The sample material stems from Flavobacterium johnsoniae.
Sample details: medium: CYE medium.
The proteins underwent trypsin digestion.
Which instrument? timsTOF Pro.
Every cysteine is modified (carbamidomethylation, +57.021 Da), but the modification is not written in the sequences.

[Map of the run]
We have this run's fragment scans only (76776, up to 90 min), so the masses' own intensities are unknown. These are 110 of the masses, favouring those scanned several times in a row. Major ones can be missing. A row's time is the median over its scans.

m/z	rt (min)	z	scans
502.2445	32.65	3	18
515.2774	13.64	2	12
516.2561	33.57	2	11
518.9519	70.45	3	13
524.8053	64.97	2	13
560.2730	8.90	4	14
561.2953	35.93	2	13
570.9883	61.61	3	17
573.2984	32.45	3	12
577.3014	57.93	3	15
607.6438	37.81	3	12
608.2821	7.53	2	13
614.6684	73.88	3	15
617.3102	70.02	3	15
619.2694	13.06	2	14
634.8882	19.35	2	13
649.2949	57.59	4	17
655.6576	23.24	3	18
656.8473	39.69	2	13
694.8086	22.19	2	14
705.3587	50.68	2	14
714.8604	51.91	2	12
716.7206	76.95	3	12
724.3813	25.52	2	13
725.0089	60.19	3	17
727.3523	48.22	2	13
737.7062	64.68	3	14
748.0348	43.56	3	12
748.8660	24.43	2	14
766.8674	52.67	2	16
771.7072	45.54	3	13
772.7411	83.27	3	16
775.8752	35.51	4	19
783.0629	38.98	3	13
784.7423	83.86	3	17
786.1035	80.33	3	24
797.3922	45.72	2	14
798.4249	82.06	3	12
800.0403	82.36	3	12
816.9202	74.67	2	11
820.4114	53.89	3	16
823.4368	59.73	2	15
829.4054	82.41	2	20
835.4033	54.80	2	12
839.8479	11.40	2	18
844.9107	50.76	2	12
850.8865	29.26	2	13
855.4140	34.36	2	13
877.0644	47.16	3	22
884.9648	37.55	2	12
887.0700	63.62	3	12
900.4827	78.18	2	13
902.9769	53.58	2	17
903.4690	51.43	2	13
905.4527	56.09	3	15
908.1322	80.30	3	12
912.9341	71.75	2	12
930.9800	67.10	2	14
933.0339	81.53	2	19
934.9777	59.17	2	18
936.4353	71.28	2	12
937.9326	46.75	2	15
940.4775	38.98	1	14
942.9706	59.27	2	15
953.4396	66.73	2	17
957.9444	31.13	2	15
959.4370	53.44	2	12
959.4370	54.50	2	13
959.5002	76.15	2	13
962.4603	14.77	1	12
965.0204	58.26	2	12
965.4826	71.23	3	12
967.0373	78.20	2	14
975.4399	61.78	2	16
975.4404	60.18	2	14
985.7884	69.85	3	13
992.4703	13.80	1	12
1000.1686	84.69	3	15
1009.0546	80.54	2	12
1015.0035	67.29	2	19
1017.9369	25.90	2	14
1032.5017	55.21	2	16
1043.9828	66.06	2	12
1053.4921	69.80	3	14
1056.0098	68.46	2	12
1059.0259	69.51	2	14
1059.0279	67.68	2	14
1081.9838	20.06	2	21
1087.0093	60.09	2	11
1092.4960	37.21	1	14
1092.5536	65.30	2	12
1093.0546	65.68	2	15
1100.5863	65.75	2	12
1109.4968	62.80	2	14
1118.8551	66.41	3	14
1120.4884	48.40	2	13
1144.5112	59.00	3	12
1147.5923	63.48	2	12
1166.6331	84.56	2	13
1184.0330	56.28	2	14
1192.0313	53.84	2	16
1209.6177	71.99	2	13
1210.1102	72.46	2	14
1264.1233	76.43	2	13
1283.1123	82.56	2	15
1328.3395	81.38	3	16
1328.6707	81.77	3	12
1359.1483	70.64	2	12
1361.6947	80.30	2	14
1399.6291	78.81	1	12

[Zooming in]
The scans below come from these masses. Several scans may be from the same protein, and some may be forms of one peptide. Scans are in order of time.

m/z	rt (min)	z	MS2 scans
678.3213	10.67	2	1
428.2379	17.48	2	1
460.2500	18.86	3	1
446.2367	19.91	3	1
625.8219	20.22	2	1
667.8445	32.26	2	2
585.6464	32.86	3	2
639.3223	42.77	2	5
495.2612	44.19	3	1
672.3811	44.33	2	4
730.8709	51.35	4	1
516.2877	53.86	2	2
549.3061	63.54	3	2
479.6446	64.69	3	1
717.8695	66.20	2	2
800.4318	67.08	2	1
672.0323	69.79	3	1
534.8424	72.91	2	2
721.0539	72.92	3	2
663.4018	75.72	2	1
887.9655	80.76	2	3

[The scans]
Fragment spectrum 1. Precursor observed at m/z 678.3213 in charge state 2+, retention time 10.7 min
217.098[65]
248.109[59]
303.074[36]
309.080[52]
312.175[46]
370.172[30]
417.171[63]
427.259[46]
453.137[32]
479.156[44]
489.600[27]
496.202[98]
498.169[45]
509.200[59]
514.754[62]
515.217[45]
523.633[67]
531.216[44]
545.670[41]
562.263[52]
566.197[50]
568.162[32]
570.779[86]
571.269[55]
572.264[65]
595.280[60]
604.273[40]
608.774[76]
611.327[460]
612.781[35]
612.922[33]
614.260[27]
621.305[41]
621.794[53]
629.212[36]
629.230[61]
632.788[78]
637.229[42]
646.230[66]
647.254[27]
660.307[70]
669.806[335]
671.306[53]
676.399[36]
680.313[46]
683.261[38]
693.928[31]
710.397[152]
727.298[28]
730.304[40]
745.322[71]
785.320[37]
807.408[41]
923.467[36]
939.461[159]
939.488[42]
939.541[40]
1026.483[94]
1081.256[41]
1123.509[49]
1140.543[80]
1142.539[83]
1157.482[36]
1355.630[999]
Peak assignments:
ion	m/z
y2	312.175
b4	417.171
b5	531.216
y10-NH3 2+	562.263
y10 2+	570.779
y5	611.327
y11-NH3 2+	612.781
y11 2+	621.305
b6-NH3	629.212
parent-NH3 2+	669.806
y6	710.397
b7-H2O	727.298
b7	745.322
b8-NH3	785.320
y7-H2O	807.408
y8	939.461
y9	1026.483
y10-NH3	1123.509
y10	1140.543
parent	1355.630
Possible peptides:
1. NTNSNDVGEIHR, probability 99%
From: AAA ATPase, central domain protein (Fjoh_2640, A5FGK6)

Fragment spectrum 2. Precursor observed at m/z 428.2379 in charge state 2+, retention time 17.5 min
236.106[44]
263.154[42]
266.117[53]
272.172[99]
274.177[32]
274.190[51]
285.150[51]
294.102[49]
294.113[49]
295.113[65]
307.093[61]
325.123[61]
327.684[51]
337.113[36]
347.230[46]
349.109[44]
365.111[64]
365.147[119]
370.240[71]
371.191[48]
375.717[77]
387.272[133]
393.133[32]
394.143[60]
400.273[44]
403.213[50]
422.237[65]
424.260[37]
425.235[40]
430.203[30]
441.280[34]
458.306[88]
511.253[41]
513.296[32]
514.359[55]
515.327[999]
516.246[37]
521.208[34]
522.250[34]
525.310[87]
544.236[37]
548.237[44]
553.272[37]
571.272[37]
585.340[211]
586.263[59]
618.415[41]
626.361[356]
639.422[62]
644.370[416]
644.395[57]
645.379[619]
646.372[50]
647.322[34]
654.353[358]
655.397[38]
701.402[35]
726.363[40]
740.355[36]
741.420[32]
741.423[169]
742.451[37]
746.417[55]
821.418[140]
Peak assignments:
ion	m/z
y2	274.190
y3-NH3	370.240
internal EGAL	371.191
y3	387.272
y4-NH3	441.280
y4	458.306
y5	515.327
y6-H2O	626.361
y6	644.370
y7	741.423
Possible peptides:
1. NPEGALVR, probability 99%
From: DUF2892 domain-containing protein (SAMN05444388_10382, A0A1M7DX48)

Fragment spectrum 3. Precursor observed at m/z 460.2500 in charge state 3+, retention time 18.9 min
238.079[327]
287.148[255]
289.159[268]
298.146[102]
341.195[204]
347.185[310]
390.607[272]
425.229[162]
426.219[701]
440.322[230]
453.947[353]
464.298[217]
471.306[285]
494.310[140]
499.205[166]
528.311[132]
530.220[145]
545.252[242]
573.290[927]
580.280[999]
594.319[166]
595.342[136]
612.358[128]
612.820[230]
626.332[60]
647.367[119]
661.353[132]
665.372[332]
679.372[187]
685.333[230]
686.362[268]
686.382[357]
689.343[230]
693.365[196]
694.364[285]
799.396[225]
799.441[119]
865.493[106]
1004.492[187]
Peak assignments:
ion	m/z
y4 2+	287.148
y2	289.159
b7 2+	347.185
y3	426.219
y4	573.290
b6	580.280
a7	665.372
y5	686.382
b7	693.365
Possible peptides:
1. KGEHGALLFHNR, probability 90%
From: Sugar or nucleoside kinase, ribokinase family (SAMN05444388_101810, A0A1M5HDD8)

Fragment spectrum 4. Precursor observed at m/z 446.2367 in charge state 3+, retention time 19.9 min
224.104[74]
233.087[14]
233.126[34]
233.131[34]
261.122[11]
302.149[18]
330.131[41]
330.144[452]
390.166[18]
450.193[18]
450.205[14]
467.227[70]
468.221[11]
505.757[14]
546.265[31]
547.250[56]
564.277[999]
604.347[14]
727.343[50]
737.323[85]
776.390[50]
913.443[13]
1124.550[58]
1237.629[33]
Peak assignments:
ion	m/z
y10 2+	505.757
y6	604.347
y8	776.390
y9	913.443
y12	1124.550
y13	1237.629
Possible peptides:
1. VIGGPHGDTGLTGR, probability 90%
From: S-adenosylmethionine synthase (metK, A5FJU1)

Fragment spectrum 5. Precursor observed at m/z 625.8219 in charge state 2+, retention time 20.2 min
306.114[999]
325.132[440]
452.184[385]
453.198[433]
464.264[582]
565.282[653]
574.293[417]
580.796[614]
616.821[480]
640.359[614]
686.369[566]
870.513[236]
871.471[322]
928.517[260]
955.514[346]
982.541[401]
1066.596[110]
Peak assignments:
ion	m/z
b3-H2O	306.114
b5	452.184
y8 2+	464.264
b6	565.282
parent-H2O 2+	616.821
y5	686.369
Possible peptides:
1. GEHGALLFHNR, probability 80%
From: Sugar or nucleoside kinase, ribokinase family (SAMN05444388_101810, A0A1M5HDD8), if the peptide is right

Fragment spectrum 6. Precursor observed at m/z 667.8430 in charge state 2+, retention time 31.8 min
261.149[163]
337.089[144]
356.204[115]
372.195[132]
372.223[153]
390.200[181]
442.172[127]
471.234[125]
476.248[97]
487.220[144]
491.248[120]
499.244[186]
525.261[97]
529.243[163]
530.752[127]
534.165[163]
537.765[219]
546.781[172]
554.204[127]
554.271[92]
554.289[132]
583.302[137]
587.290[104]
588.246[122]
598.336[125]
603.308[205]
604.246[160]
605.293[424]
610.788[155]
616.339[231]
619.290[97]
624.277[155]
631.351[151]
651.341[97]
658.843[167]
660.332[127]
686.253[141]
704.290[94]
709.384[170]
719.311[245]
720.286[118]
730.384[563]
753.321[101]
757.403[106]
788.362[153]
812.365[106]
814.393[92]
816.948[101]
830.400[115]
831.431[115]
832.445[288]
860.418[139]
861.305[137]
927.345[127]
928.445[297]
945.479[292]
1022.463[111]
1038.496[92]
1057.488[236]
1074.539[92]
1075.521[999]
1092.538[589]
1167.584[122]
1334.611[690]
Peak assignments:
ion	m/z
b3-H2O	372.195
b3	390.200
internal IFNT	476.248
b4-NH3	487.220
y9-H2O 2+	537.765
y9 2+	546.781
b5-H2O	587.290
y10 2+	603.308
b5	605.293
y5	616.339
parent-H2O 2+	658.843
y6	730.384
y7-NH3	814.393
y7	831.431
y8-NH3	928.445
y8	945.479
b9-NH3	1057.488
b9	1074.539
y9-NH3	1075.521
y9	1092.538
Possible peptides:
1. EIFNTNQNIKN, probability 99%
From: Candidate beta-D/alpha-L-glycosyltransferase Glycosyltransferase family 2 (Fjoh_2920, A5FFS1)

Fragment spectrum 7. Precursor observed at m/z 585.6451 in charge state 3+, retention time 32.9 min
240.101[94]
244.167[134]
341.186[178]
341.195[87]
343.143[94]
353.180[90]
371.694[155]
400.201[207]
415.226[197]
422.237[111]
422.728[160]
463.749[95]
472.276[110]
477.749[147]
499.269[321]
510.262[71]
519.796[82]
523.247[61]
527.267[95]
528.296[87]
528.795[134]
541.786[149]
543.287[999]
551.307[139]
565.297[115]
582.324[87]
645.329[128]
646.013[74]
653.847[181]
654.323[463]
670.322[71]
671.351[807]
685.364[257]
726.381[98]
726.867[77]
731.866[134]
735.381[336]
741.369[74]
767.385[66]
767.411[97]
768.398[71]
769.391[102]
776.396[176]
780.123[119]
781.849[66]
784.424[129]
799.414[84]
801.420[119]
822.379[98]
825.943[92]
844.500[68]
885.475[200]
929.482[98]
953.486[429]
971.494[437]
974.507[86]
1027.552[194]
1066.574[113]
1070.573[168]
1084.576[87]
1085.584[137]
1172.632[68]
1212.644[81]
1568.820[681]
Peak assignments:
ion	m/z
y2	244.167
y3-NH3	341.186
b7 2+	371.694
b8 2+	400.201
y4	415.226
internal VVYH	499.269
y11-NH3 2+	527.267
y5	543.287
y13-NH3 2+	645.329
y13 2+	653.847
y6-NH3	654.323
y6	671.351
b6	685.364
y14-H2O 2+	726.381
y14-NH3 2+	726.867
y14 2+	735.381
y7-NH3	767.411
y15-NH3 2+	776.396
y7	784.424
b8	799.414
y16-NH3 2+	825.943
y8	885.475
b10-H2O	953.486
b10	971.494
b11-H2O	1066.574
y11	1070.573
b11	1084.576
b12	1212.644
y15	1568.820
Possible peptides:
1. SVVYHVGGATLQQGNPK, probability 99%
From: Candidate beta-D/alpha-L-glycosyltransferase Glycosyltransferase family 2 (Fjoh_2920, A5FFS1)

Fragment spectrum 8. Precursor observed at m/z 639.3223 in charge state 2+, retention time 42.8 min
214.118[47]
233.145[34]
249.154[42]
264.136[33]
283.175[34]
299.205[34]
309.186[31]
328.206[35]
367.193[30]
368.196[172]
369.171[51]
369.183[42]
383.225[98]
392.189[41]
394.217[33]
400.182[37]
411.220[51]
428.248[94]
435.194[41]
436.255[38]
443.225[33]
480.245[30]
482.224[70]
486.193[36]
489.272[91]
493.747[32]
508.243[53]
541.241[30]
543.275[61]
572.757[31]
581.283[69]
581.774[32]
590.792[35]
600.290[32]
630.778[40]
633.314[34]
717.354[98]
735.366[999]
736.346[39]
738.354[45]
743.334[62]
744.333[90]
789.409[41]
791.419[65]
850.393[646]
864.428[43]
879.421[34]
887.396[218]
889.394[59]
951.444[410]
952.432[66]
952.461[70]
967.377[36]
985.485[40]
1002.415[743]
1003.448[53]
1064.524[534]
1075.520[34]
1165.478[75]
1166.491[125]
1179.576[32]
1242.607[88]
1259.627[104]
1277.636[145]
Peak assignments: none made
Possible peptides: not identified

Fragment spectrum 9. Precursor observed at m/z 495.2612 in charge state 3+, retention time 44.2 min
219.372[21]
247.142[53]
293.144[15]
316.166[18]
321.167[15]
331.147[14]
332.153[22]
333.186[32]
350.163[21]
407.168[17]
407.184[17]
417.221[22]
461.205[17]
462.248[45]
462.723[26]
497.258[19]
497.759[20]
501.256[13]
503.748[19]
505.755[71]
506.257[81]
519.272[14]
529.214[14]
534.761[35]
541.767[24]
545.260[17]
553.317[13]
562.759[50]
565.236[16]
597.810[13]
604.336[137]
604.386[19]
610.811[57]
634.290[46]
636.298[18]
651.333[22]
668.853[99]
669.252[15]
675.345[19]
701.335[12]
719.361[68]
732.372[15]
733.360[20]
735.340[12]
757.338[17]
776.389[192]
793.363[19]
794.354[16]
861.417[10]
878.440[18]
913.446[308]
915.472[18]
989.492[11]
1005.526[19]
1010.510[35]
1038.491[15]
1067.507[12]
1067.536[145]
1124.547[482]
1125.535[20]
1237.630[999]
Relative to scan 4, the neutral mass is about 147.07 Da heavier. Shared peaks include that scan's y6, y8, y9, y10 2+, y12 and y13.
Peak assignments:
ion	m/z
b2	247.142
y3-NH3	316.166
y3	333.186
internal PHGD	407.168
y10 2+	505.755
y10 2+ M+1	506.257
b6-H2O	553.317
internal PHGDTG	565.236
y6	604.336
y13-NH3 2+	610.811
y14 2+	668.853
y7	719.361
y8	776.389
y9	913.446
y10	1010.510
b11	1038.491
y11	1067.536
y12	1124.547
y13	1237.630
Possible peptides:
1. FVIGGPHGDTGLTGR, probability 99%
From: S-adenosylmethionine synthase (metK, A5FJU1)

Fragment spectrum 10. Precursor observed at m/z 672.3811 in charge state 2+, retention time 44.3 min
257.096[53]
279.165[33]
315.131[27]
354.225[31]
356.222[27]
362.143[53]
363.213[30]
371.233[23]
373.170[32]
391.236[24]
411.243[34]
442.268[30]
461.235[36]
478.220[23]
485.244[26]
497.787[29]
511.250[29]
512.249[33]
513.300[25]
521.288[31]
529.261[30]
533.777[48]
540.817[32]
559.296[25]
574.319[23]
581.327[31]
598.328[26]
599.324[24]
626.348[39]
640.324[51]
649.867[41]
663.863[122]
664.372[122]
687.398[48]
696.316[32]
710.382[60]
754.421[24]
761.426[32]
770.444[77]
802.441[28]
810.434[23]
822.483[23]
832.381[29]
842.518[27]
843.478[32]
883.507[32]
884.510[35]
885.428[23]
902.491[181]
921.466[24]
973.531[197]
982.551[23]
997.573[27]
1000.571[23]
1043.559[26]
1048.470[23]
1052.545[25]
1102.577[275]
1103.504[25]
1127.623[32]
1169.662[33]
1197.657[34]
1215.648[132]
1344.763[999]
Peak assignments:
ion	m/z
internal NEA	315.131
b3	371.233
b4	442.268
y4	461.235
y5	574.319
b11 2+	599.324
b6-NH3	640.324
parent-NH3 2+	663.863
y6	687.398
b7	770.444
y8	902.491
y9	973.531
b9	997.573
y10	1102.577
b11	1197.657
y11	1215.648
Possible peptides:
1. KLEATNLLNEAK, probability 99%
From: DUF2892 domain-containing protein (SAMN05444388_10382, A0A1M7DX48)

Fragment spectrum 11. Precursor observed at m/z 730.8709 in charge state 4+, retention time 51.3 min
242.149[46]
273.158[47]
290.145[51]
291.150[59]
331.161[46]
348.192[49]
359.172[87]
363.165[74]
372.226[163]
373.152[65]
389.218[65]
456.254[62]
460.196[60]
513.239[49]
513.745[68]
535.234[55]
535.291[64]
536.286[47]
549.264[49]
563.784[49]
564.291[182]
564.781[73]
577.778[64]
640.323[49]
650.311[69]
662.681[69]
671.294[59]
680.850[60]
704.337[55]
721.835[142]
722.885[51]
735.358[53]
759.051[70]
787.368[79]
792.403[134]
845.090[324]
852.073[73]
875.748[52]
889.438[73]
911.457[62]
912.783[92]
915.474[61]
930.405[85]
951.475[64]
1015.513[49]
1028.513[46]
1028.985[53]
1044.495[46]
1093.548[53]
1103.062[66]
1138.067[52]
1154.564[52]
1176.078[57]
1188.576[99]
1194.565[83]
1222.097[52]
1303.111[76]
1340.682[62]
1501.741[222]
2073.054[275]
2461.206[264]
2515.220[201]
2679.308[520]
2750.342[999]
Peak assignments:
ion	m/z
b3	242.149
internal SDK	331.161
y3	372.226
b4	389.218
y4	535.291
y9 2+	563.784
y5	650.311
y16 3+	662.681
y6	787.368
b17-NH3 2+	889.438
y7	915.474
y17-NH3 2+	1028.513
y21-H2O 2+	1222.097
y12	1501.741
y17	2073.054
y21	2461.206
y22-NH3	2515.220
y23	2679.308
y24	2750.342
Possible peptides:
1. AVAFASTAESDKQLVFENPKHDYPQK, probability 99%
From: Hypothetical lipoprotein (Fjoh_2288, A5FHJ9)

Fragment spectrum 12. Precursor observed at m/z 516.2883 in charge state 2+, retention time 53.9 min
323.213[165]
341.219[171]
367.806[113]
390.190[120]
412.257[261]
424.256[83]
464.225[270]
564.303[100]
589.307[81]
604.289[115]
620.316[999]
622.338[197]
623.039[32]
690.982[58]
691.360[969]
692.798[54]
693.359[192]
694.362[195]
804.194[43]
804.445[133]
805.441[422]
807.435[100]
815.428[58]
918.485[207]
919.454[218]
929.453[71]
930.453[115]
Peak assignments:
ion	m/z
b3-H2O	323.213
b3	341.219
b4	412.257
y4	464.225
y6	620.316
y7	691.360
y8	804.445
y9	918.485
Possible peptides:
1. LNLAGVAMSR, probability 99%
From: DUF2892 domain-containing protein (SAMN05444388_10382, A0A1M7DX48)

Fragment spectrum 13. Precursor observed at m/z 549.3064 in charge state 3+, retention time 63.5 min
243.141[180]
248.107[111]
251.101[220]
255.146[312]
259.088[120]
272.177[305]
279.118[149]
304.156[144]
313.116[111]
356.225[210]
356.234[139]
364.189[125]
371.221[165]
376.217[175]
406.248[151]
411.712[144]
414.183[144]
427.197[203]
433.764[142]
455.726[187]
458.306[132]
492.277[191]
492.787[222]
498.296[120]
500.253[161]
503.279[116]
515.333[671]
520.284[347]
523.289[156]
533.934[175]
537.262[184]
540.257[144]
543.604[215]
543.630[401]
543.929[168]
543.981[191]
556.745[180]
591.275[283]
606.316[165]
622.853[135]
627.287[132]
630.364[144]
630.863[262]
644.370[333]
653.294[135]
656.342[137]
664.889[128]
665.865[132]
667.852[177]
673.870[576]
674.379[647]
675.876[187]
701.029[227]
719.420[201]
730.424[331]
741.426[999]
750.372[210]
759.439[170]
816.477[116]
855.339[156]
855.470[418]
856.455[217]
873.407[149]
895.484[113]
Compared with scan 2, the neutral mass is about 790.44 Da heavier. Recurring here: that scan's y4, y5, y6 and y7.
Peak assignments:
ion	m/z
a2	272.177
internal LSY	364.189
y7 2+	371.221
y4	458.306
y9 2+	492.277
y5-NH3	498.296
y5	515.333
parent-NH3 3+	543.630
y11 2+	630.364
y6	644.370
y12 2+	673.870
y13 2+	730.424
y7	741.426
y8	855.470
Possible peptides:
1. WLSYIKNPEGALVR, probability 99%
From: DUF2892 domain-containing protein (SAMN05444388_10382, A0A1M7DX48)

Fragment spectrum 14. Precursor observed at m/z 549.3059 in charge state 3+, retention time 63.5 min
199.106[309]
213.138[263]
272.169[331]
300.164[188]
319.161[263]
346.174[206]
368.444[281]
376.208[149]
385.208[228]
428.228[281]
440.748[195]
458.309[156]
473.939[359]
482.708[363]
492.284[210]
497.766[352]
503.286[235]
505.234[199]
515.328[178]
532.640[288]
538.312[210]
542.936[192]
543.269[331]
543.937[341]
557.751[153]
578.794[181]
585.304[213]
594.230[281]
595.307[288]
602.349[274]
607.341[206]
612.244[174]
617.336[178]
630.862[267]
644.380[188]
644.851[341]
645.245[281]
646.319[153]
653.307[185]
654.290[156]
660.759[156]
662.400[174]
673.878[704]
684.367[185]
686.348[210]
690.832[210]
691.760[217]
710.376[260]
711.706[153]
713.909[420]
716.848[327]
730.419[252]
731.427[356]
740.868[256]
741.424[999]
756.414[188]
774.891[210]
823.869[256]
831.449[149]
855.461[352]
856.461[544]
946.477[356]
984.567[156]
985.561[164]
Same precursor as scan 13 and at about the same time. The peaks in common include that scan's y4, y5, y6, y7, y8, y9 2+, y12 2+ and y13 2+.
Peak assignments:
ion	m/z
y4	458.309
y9 2+	492.284
y5	515.328
y6	644.380
y12 2+	673.878
y13 2+	730.419
y7	741.424
y8	855.461
Possible peptides:
1. WLSYIKNPEGALVR, probability 99%
From: DUF2892 domain-containing protein (SAMN05444388_10382, A0A1M7DX48)

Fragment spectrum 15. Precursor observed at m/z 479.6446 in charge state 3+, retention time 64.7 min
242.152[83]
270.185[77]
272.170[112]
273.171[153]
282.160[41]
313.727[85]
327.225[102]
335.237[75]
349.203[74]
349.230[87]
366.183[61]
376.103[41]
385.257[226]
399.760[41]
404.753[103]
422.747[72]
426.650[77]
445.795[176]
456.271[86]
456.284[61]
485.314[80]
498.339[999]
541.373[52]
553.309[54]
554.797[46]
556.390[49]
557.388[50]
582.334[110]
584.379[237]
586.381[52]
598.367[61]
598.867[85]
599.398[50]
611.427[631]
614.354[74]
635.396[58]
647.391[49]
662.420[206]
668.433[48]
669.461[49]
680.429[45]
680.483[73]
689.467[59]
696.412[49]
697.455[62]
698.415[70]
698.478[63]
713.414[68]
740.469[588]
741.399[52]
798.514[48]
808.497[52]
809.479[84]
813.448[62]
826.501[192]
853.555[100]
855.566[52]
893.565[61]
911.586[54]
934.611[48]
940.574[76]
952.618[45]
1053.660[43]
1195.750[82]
Peak assignments:
ion	m/z
y2	272.170
b6 2+	349.230
y3	385.257
b7-H2O 2+	404.753
internal KDVI	456.284
b4	485.314
y4	498.339
b5	584.379
y10 2+	598.367
y10 2+ M+1	598.867
y5	611.427
y11 2+	662.420
a6	669.461
b6-NH3	680.429
b6	697.455
y6	740.469
b7-H2O	808.497
b7-NH3	809.479
b7	826.501
y7	853.555
y8-H2O	934.611
y8	952.618
y10	1195.750
Possible peptides:
1. IKKDVIEILIPR, probability 99%
From: S-adenosylmethionine synthase (metK, A5FJU1)

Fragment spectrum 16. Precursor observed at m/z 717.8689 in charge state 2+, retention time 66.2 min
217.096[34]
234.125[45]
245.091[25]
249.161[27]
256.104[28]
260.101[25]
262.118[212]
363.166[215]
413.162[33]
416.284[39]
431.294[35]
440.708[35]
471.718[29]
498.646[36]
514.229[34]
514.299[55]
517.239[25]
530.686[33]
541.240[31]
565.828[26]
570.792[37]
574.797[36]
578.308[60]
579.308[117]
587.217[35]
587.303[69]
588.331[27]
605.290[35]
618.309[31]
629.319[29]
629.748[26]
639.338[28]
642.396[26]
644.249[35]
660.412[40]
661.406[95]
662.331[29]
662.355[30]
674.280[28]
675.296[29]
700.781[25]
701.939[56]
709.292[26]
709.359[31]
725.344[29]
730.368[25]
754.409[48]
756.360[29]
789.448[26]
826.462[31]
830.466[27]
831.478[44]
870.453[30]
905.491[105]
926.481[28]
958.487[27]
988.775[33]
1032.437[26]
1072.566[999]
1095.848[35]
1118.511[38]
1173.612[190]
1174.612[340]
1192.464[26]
Peak assignments:
ion	m/z
a2	234.125
b2-NH3	245.091
b2	262.118
b3	363.166
y4	416.284
b5-NH3	514.229
internal PFVIG	514.299
y11-H2O 2+	578.308
y11 2+	587.303
y6	660.412
parent-NH3 2+	709.359
y7	789.448
y9-NH3	958.487
y10	1072.566
b10	1118.511
y11	1173.612
Possible peptides:
1. NFTPADEPFVIGK, probability 99%
From: Transketolase (SAMN05444388_10327, A0A1M5KEY9)

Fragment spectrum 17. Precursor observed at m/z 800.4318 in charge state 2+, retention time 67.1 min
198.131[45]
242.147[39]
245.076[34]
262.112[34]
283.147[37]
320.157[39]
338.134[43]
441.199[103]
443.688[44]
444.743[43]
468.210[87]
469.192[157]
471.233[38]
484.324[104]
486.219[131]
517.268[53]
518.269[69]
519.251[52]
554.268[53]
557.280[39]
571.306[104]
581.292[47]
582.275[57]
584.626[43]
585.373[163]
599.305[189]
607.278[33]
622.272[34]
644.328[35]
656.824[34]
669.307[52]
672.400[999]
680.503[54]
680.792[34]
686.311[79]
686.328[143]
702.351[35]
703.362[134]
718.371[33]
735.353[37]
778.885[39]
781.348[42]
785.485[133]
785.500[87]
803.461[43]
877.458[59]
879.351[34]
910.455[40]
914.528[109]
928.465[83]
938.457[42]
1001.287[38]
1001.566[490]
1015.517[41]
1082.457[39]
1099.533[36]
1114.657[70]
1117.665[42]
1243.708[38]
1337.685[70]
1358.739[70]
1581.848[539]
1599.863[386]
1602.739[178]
Peak assignments:
ion	m/z
b2	242.147
internal DE	245.076
b4-H2O	468.210
b4-NH3	469.192
y4	484.324
b4	486.219
a5	571.306
b5-H2O	581.292
b5-NH3	582.275
y5	585.373
b5	599.305
b6-NH3	669.307
y6	672.400
b6	686.328
y7	785.485
b8-H2O	910.455
y8	914.528
b8	928.465
y9	1001.566
b10-NH3	1099.533
y10	1114.657
y11	1243.708
y12	1358.739
parent	1599.863
Possible peptides:
1. QIDEISEISTPVIR, probability 99%
From: Anti-sigma-factor antagonist (Fjoh_3137, A5FF71)

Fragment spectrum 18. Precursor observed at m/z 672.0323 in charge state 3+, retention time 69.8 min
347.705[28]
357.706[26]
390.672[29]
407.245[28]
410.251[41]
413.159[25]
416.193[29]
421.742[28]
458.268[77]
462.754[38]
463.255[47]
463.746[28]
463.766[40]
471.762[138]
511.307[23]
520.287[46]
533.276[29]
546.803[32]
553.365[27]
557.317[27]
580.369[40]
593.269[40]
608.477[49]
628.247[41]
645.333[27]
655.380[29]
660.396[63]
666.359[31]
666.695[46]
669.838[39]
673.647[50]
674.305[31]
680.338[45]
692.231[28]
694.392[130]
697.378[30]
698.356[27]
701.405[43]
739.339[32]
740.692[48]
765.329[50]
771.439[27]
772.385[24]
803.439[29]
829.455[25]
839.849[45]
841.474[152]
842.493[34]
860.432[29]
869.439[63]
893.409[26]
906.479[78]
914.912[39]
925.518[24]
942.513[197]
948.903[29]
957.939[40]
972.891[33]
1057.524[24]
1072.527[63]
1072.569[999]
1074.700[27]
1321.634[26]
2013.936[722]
Relative to scan 16, this peptide measures about 579.35 Da heavier. Shared peaks include that scan's y6 and y10. Shifted by that mass: scan 16's b2 to 841.474 (b8 here), b3 to 942.513 (b9 here).
Peak assignments:
ion	m/z
b7 2+	347.705
b4	410.251
b9-H2O 2+	462.754
b9-NH3 2+	463.255
b9 2+	471.762
b10 2+	520.287
b11-H2O 2+	546.803
y6	660.396
parent-NH3 3+	666.359
parent-NH3 3+ M+1	666.695
b7	694.392
y7-H2O	771.439
b8	841.474
b9	942.513
y10	1072.569
Possible peptides:
1. GRPVVANFTPADEPFVIGK, probability 90%
From: Transketolase (SAMN05444388_10327, A0A1M5KEY9)

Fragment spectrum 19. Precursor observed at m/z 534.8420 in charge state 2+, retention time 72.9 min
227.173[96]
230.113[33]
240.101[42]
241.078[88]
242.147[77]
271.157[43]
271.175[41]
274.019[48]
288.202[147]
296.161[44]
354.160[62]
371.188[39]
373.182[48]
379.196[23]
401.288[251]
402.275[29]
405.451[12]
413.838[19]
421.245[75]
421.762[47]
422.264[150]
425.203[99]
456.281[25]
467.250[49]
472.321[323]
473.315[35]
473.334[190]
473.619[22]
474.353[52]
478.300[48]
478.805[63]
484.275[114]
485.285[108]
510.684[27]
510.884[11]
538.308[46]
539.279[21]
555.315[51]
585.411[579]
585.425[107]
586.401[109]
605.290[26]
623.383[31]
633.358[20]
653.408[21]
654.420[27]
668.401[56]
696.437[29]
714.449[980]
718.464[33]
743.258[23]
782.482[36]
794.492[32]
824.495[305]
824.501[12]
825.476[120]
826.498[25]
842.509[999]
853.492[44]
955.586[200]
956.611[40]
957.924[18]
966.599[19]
Peak assignments:
ion	m/z
b2	227.173
internal LQ	242.147
y2-NH3	271.175
y2	288.202
y3	401.288
y7 2+	421.762
a4	456.281
b4-NH3	467.250
y4	472.321
y8 2+	478.300
b4	484.275
y5	585.411
b6	668.401
y6-H2O	696.437
y6	714.449
y7-H2O	824.501
y7-NH3	825.476
y7	842.509
y8	955.586
Possible peptides:
1. LLQELAILR, probability 99%
From: S-adenosylmethionine synthase (metK, A5FJU1)

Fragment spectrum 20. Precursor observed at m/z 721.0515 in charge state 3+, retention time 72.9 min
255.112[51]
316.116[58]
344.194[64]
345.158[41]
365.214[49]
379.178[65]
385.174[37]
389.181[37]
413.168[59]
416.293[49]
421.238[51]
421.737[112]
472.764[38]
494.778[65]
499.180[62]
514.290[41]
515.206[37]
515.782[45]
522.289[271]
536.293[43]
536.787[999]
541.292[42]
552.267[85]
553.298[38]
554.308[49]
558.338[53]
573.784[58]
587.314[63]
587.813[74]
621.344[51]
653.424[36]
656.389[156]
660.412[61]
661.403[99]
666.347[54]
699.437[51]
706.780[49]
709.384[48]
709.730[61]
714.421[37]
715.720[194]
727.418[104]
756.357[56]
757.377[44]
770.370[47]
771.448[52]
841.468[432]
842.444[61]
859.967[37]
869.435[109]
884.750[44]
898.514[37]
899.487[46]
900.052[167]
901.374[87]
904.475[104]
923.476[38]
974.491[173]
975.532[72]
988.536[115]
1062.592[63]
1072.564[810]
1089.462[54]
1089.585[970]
Against scan 18, this peptide measures about 147.06 Da heavier. Shared peaks include scan 18's y6 and y10. Moved by the same mass, divided by the ion's charge: scan 18's b7 to 841.468 (b8 here), b7 2+ to 421.238 (b8 2+ here), b8 to 988.536 (b9 here), b9 to 1089.585 (b10 here).
Peak assignments:
ion	m/z
internal ADE	316.116
internal TPAD	385.174
internal PADE	413.168
y4	416.293
b8 2+	421.238
b9 2+	494.778
b10-H2O 2+	536.293
y10 2+	536.787
y11 2+	587.314
y11 2+ M+1	587.813
b6	656.389
y6	660.412
b7	727.418
y7-H2O	771.448
b8	841.468
y8	904.475
y9	975.532
b9	988.536
y10	1072.564
b10	1089.585
Possible peptides:
1. FGRPVVANFTPADEPFVIGK, probability 90%
From: Transketolase (SAMN05444388_10327, A0A1M5KEY9)

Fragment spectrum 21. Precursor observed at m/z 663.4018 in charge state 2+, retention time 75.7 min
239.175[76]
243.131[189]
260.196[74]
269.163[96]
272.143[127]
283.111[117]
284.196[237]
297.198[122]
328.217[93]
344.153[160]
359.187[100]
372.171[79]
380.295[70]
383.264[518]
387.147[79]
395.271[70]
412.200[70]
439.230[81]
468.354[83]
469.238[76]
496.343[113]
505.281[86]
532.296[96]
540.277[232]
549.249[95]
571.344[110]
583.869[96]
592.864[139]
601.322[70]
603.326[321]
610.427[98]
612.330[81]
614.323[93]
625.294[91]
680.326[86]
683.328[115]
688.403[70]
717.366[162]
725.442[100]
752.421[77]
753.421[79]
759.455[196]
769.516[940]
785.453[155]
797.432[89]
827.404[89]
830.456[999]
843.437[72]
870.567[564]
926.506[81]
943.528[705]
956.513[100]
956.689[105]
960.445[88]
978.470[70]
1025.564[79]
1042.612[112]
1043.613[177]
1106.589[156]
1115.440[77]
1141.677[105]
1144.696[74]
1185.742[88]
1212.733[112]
Peak assignments:
ion	m/z
b3	284.196
y6 2+	359.187
b4	383.264
a5	468.354
b5	496.343
y10 2+	571.344
y5	603.326
y6	717.366
y7	830.456
y8-NH3	926.506
y8	943.528
y9-NH3	1025.564
y9	1042.612
y10	1141.677
y11	1212.733
Possible peptides:
1. IAVVILNWNGVK, probability 99%
From: Candidate beta-D/alpha-L-glycosyltransferase Glycosyltransferase family 2 (Fjoh_2920, A5FFS1)

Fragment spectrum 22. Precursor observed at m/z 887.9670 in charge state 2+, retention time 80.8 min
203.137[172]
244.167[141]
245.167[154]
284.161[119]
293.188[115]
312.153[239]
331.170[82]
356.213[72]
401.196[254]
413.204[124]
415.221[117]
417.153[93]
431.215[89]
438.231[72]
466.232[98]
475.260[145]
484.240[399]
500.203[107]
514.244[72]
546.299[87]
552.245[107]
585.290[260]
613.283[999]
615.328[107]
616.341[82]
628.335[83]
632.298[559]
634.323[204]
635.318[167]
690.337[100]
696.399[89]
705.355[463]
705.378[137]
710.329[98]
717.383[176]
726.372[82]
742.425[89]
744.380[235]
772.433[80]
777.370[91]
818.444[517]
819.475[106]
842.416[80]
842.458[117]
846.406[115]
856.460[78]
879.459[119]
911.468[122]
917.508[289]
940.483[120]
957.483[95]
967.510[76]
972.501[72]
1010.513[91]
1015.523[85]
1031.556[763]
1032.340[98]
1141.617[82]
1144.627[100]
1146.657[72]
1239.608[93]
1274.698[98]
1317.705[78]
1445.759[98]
Peak assignments:
ion	m/z
y2	244.167
b3-H2O	312.153
b4	401.196
internal LATE	415.221
b5-H2O	484.240
b6-H2O	613.283
y11-H2O 2+	628.335
y5	634.323
y6	705.355
b7-H2O	726.372
b7	744.380
y7	818.444
parent-NH3 2+	879.459
y8	917.508
b9	957.483
y9	1031.556
b11	1141.617
y10	1144.627
b12-NH3	1239.608
y13	1445.759
Possible peptides:
1. DTLATELNVLADFQPK, probability 99%
From: Sugar or nucleoside kinase, ribokinase family (SAMN05444388_101810, A0A1M5HDD8)

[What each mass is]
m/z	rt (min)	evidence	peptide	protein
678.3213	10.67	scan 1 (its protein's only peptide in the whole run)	NTNSNDVGEIHR	AAA ATPase, central domain protein (A5FGK6) (rests on one peptide)
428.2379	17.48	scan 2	NPEGALVR	DUF2892 domain-containing protein (A0A1M7DX48)
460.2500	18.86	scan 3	KGEHGALLFHNR	Sugar or nucleoside kinase, ribokinase family (A0A1M5HDD8)
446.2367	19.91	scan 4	VIGGPHGDTGLTGR	metK
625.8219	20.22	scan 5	GEHGALLFHNR (uncertain)	Sugar or nucleoside kinase, ribokinase family (A0A1M5HDD8), if the peptide is right
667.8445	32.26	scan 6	EIFNTNQNIKN	Candidate beta-D/alpha-L-glycosyltransferase Glycosyltransferase family 2 (A5FFS1)
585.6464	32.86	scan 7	SVVYHVGGATLQQGNPK	Candidate beta-D/alpha-L-glycosyltransferase Glycosyltransferase family 2 (A5FFS1)
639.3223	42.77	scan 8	not assigned	-
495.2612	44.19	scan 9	FVIGGPHGDTGLTGR	metK
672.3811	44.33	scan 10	KLEATNLLNEAK	DUF2892 domain-containing protein (A0A1M7DX48)
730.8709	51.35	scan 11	AVAFASTAESDKQLVFENPKHDYPQK	Hypothetical lipoprotein (A5FHJ9)
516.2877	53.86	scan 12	LNLAGVAMSR	DUF2892 domain-containing protein (A0A1M7DX48)
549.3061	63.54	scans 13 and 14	WLSYIKNPEGALVR	DUF2892 domain-containing protein (A0A1M7DX48)
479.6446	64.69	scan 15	IKKDVIEILIPR	metK
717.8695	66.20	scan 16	NFTPADEPFVIGK	Transketolase (A0A1M5KEY9)
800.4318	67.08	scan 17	QIDEISEISTPVIR	Anti-sigma-factor antagonist (A5FF71)
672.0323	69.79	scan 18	GRPVVANFTPADEPFVIGK	Transketolase (A0A1M5KEY9)
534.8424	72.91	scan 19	LLQELAILR	metK
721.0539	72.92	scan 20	FGRPVVANFTPADEPFVIGK	Transketolase (A0A1M5KEY9)
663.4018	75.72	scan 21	IAVVILNWNGVK	Candidate beta-D/alpha-L-glycosyltransferase Glycosyltransferase family 2 (A5FFS1)
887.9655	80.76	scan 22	DTLATELNVLADFQPK	Sugar or nucleoside kinase, ribokinase family (A0A1M5HDD8)

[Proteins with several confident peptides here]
- Scans 2, 10, 12, 13 and 14: 4 peptides of DUF2892 domain-containing protein (SAMN05444388_10382, A0A1M7DX48). These scans cover residues 68-81, 126-135 and 138-149 of its 171 residues.
- Scans 3 and 22: 2 peptides of Sugar or nucleoside kinase, ribokinase family (SAMN05444388_101810, A0A1M5HDD8). These scans cover residues 95-110 and 206-217 of its 307 residues. Scan 5 may belong here too.
- Scans 4, 9, 15 and 19: 4 peptides of S-adenosylmethionine synthase (metK, A5FJU1). These scans cover residues 144-152, 204-215 and 241-255 of its 416 residues.
- Scans 6, 7 and 21: 3 peptides of Candidate beta-D/alpha-L-glycosyltransferase Glycosyltransferase family 2 (Fjoh_2920, A5FFS1). These scans cover residues 4-15, 215-231 and 329-339 of its 339 residues.
- Scans 16, 18 and 20: 3 peptides of Transketolase (SAMN05444388_10327, A0A1M5KEY9). These scans cover residues 168-187 of its 317 residues.